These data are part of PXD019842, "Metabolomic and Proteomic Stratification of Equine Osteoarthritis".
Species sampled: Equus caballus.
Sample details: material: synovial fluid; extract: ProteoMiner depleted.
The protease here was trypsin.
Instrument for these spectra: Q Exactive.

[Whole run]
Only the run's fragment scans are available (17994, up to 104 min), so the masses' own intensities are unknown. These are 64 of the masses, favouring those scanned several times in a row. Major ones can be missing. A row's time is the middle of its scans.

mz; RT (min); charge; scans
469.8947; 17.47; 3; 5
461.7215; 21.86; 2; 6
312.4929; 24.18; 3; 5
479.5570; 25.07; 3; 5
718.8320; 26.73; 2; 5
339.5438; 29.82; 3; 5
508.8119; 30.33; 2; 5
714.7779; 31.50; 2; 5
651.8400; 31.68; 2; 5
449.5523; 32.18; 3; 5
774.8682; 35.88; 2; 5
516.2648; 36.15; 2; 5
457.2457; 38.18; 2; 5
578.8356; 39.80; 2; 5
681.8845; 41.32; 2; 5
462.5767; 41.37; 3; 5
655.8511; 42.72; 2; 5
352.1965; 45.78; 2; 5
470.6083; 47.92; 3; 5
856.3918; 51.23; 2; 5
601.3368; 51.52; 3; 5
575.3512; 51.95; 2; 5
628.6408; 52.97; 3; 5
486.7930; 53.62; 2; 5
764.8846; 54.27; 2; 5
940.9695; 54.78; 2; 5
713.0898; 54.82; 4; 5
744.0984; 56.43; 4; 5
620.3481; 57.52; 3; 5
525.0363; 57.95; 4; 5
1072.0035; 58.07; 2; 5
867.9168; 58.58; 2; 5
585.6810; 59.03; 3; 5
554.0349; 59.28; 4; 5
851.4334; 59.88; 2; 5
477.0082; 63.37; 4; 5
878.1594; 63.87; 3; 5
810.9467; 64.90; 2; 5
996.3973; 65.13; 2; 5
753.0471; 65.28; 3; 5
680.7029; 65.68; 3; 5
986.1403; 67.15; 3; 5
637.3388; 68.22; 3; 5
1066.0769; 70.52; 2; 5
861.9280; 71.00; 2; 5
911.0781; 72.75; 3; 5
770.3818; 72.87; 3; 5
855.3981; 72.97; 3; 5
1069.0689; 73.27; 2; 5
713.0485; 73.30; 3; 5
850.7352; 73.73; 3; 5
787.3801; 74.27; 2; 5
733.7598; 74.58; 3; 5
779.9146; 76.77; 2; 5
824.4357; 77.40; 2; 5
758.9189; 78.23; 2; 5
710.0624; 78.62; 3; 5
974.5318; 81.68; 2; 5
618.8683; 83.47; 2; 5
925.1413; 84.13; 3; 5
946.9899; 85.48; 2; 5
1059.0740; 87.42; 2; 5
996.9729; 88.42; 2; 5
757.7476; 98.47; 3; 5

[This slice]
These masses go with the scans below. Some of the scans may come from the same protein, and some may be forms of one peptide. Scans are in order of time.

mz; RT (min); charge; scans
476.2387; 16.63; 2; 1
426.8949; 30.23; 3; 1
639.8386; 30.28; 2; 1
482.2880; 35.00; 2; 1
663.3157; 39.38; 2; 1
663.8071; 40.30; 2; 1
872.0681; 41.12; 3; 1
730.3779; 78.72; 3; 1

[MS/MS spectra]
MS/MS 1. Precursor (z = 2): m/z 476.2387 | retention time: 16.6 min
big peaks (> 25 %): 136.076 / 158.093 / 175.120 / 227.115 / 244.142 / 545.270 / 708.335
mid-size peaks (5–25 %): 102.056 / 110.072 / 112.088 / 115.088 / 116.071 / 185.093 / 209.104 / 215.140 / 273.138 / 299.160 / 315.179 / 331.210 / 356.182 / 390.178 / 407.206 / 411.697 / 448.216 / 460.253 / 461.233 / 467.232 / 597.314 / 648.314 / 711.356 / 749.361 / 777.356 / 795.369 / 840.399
Candidate: SRYPSGER (prob. 99%)
Ions assigned:
ion	m/z
b2-NH3	227.12
y1	175.12
y5	545.27
y6	708.34
Imm-Y	136.08
b2	244.14
y1-NH3	158.09
a7	749.36
Imm-R-NH3	112.09
b7	777.36
y4	448.22
Imm-E	102.06
b6	648.31
y5 2+	273.14
internal PS	185.09
prec-H2O 2+	467.23
b3	407.21
b3-NH3	390.18

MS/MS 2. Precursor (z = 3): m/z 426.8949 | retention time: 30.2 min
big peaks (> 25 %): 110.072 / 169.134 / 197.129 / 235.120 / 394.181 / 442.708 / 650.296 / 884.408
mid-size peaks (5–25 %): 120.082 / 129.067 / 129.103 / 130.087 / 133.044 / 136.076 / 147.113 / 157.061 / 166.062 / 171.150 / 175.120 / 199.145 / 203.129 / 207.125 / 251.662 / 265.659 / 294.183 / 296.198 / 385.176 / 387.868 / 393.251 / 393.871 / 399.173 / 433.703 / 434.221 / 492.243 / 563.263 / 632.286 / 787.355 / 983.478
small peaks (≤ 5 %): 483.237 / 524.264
Candidate: VPVVPHSEC[Carbamidomethyl]VR (prob. 99%)
Ions assigned:
ion	m/z
a2	169.13
b2	197.13
y5	650.30
y7 2+	442.71
y7	884.41
y6 2+	394.18
Imm-H	110.07
internal PH	235.12
internal VV-CO	171.15
y7-H2O 2+	433.70
y6	787.36
y1	175.12
y6-H2O 2+	385.18
y10 3+	393.87
b3	296.20
y4	563.26
internal PH-CO	207.13
y8 2+	492.24
y5-H2O	632.29
y8	983.48
internal PVVP	393.25
y3	434.22
internal VV	199.15
Imm-C(cam)	133.04
y8-H2O 2+	483.24

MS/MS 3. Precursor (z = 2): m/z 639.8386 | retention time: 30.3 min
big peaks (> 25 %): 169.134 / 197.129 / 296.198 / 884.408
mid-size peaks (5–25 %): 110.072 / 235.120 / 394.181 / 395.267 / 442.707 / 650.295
Same neutral mass as scan 2, in a different charge state and at about the same time. Recurring here: scan 2's b2, b3, y5, y6 2+, y7 and y7 2+.
Candidate: VPVVPHSEC[Carbamidomethyl]VR (prob. 99%)
Ions assigned:
ion	m/z
y7	884.41
b2	197.13
b3	296.20
a2	169.13
y7 2+	442.71
y6 2+	394.18
internal PH	235.12
Imm-H	110.07
b4	395.27
y5	650.30

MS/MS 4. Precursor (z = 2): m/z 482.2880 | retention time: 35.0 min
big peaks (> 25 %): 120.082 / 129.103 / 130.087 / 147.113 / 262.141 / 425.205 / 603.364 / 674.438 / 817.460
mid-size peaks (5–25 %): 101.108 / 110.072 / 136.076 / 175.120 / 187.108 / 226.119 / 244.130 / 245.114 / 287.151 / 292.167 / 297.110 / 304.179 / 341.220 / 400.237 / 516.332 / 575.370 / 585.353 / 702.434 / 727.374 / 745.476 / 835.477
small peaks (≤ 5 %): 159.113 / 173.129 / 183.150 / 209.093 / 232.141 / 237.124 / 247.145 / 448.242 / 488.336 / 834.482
Candidate: FRIVSVDK (prob. 99%)
Ions assigned:
ion	m/z
y1-H2O	129.10
y1-NH3	130.09
y1	147.11
b7	817.46
a6	674.44
y2	262.14
Imm-F	120.08
b5	603.36
b2-NH3	287.15
b5-H2O	585.35
b6	702.43
b2	304.18
b3-NH3	400.24
y2-H2O	244.13
Imm-K	101.11
internal VS	187.11
b4	516.33
a5	575.37
y2-NH3	245.11
y4	448.24
internal VS-CO	159.11
a4	488.34

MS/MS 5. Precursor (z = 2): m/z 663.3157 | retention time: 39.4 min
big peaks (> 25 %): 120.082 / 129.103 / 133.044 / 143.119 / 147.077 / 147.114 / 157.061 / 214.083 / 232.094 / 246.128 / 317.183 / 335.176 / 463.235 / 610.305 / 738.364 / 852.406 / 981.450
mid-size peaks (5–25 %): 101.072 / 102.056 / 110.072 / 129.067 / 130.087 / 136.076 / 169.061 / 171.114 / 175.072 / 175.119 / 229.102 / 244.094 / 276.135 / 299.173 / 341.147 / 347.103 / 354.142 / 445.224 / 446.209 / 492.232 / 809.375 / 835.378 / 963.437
Candidate: SSGIENGAFQGMK (prob. 99%)
Ions assigned:
ion	m/z
b3-H2O	214.08
internal GI-CO	143.12
y9	981.45
y1-H2O	129.10
b3	232.09
Imm-F	120.08
y3	335.18
b2-H2O	157.06
y1	147.11
y8	852.41
y7	738.36
y5	610.31
a2	147.08
y4	463.24
Imm-E	102.06
Imm-Q	101.07
y1-NH3	130.09
y4-NH3	446.21
internal GI	171.11
internal GA	129.07
y9-H2O	963.44
b2	175.07
internal FQ	276.14
internal EN	244.09
y4-H2O	445.22
y8-NH3	835.38

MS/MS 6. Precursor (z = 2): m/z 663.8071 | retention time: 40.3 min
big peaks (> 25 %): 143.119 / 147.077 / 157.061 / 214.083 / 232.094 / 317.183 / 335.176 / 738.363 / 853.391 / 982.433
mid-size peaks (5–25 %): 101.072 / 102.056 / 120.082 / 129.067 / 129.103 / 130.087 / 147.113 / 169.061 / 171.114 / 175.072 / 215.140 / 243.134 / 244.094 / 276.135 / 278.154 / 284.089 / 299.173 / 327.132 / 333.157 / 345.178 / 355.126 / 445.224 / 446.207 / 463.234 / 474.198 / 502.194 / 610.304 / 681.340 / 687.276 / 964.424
Relative to scan 5, this peptide measures about 0.98 Da heavier. Recurring here: scan 5's b2, b3, y1, y3, y4, y5 and y7. Moved by the same mass: scan 5's y8 to 853.39, y9 to 982.43.
Candidate: SSGIEN[Deamidated]GAFQGMK (prob. 99%)
Ions assigned:
ion	m/z
b3-H2O	214.08
internal GI-CO	143.12
y8	853.39
b3	232.09
y9	982.43
b2-H2O	157.06
a4	317.18
y3	335.18
y7	738.36
a2	147.08
y1	147.11
y5	610.30
y1-H2O	129.10
Imm-E	102.06
y4-NH3	446.21
Imm-F	120.08
y9-H2O	964.42
y4	463.23
b2	175.07
internal GI	171.11
internal GA	129.07
y1-NH3	130.09
y6	681.34
internal FQ	276.14
internal IE-CO	215.14
internal N[Deamidated]GA	244.09
internal IE	243.13
y2	278.15
b4	345.18
Imm-Q	101.07
internal FQG	333.16
y4-H2O	445.22

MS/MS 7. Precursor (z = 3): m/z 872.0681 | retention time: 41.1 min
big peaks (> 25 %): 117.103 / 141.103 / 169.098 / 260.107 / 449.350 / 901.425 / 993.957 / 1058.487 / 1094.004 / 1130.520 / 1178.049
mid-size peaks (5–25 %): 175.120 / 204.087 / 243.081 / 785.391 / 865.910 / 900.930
Candidate: VC[Carbamidomethyl]PAAEGEAC[Carbamidomethyl]GGALGRPC[Carbamidomethyl]APGLQC[Carbamidomethyl]R (prob. 90%)
Ions assigned:
ion	m/z
y23 2+	1178.05
y9	1058.49
y19 2+	993.96
internal PA	169.10
y21 2+	1094.00
b2	260.11
y17 2+ isotope	901.43
internal PA-CO	141.10
y1	175.12
y17 2+	900.93
y15 2+	785.39

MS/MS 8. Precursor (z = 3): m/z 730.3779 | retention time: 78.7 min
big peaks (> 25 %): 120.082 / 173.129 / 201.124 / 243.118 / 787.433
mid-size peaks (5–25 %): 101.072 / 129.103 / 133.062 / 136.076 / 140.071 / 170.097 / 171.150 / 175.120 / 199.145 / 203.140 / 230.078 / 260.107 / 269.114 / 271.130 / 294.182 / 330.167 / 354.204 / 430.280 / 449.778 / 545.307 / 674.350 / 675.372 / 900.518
Candidate: VVNDDFSQVADVLLEDGVVR (prob. 90%)
Ions assigned:
ion	m/z
Imm-F	120.08
y7	787.43
y6	674.35
y4	430.28
a2	171.15
y5	545.31
y8	900.52
Imm-Q	101.07
y1	175.12
b2	199.15

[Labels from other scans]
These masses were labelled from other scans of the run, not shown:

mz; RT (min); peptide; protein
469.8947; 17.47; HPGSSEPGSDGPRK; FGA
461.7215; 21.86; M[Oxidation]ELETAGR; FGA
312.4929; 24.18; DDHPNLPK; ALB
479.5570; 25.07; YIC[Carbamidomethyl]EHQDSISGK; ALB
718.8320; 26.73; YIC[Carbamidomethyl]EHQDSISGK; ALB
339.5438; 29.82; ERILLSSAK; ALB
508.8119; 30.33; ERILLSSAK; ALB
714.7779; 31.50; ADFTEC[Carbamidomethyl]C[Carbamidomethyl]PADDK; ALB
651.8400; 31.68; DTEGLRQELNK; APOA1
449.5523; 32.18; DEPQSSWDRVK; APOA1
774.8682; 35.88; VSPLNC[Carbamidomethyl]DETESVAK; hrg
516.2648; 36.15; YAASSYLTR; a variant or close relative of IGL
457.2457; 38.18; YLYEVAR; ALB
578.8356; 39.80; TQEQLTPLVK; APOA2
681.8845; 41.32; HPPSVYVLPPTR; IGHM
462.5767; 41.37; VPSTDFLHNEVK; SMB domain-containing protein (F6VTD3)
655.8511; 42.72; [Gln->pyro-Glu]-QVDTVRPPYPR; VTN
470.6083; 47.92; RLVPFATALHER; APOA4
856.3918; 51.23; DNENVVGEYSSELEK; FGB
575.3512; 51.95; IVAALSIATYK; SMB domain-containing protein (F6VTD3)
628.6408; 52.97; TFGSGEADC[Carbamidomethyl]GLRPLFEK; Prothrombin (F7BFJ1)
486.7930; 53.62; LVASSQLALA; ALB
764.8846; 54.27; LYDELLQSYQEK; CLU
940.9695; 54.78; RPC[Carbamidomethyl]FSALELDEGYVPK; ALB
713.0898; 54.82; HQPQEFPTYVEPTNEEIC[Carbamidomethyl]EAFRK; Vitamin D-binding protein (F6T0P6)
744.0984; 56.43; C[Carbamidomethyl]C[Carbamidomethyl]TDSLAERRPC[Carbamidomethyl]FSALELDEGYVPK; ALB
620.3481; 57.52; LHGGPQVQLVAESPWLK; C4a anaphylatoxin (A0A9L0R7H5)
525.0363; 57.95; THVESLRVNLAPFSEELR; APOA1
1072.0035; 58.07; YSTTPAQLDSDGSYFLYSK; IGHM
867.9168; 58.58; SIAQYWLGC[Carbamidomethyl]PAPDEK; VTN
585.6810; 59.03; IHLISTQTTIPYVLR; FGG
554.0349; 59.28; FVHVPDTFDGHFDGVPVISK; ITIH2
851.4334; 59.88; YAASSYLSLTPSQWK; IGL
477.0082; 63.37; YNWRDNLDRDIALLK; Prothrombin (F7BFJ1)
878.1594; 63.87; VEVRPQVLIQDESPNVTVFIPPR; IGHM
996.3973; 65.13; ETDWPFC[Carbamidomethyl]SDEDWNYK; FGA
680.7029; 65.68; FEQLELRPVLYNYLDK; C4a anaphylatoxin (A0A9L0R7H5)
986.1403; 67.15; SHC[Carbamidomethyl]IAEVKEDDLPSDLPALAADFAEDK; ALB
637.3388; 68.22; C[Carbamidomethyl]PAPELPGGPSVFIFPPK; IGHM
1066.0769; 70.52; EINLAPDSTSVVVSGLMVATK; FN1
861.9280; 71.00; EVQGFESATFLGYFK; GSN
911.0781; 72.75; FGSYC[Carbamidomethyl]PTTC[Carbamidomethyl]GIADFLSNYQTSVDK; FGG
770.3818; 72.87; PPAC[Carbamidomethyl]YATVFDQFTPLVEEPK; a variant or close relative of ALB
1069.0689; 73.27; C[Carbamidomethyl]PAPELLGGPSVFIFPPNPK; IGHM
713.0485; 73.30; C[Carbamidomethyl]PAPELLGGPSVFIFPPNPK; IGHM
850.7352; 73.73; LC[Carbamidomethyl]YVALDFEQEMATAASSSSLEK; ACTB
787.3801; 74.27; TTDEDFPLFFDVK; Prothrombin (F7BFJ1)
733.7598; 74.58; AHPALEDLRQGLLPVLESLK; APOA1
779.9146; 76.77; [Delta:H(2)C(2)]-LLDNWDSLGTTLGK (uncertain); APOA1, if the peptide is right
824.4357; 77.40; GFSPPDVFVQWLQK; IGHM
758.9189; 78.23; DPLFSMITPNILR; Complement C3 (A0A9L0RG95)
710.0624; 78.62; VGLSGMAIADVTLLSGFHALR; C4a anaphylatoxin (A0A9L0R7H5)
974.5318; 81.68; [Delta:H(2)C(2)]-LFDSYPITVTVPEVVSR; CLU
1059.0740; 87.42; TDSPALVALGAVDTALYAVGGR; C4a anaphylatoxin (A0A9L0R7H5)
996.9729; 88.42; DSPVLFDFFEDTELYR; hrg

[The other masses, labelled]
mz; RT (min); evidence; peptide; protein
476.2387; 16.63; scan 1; SRYPSGER; CFH
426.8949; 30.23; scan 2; VPVVPHSEC[Carbamidomethyl]VR; PROC
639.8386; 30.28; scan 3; VPVVPHSEC[Carbamidomethyl]VR; PROC
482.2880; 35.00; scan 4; FRIVSVDK; A2M
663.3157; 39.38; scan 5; SSGIENGAFQGMK; DCN
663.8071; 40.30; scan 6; SSGIEN[Deamidated]GAFQGMK; DCN
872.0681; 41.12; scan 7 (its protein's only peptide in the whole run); VC[Carbamidomethyl]PAAEGEAC[Carbamidomethyl]GGALGRPC[Carbamidomethyl]APGLQC[Carbamidomethyl]R; HTRA4 (rests on one peptide)
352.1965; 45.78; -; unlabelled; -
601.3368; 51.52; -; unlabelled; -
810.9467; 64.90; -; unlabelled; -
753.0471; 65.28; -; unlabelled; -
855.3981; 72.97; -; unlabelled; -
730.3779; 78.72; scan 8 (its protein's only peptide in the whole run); VVNDDFSQVADVLLEDGVVR; DPYS (rests on one peptide)
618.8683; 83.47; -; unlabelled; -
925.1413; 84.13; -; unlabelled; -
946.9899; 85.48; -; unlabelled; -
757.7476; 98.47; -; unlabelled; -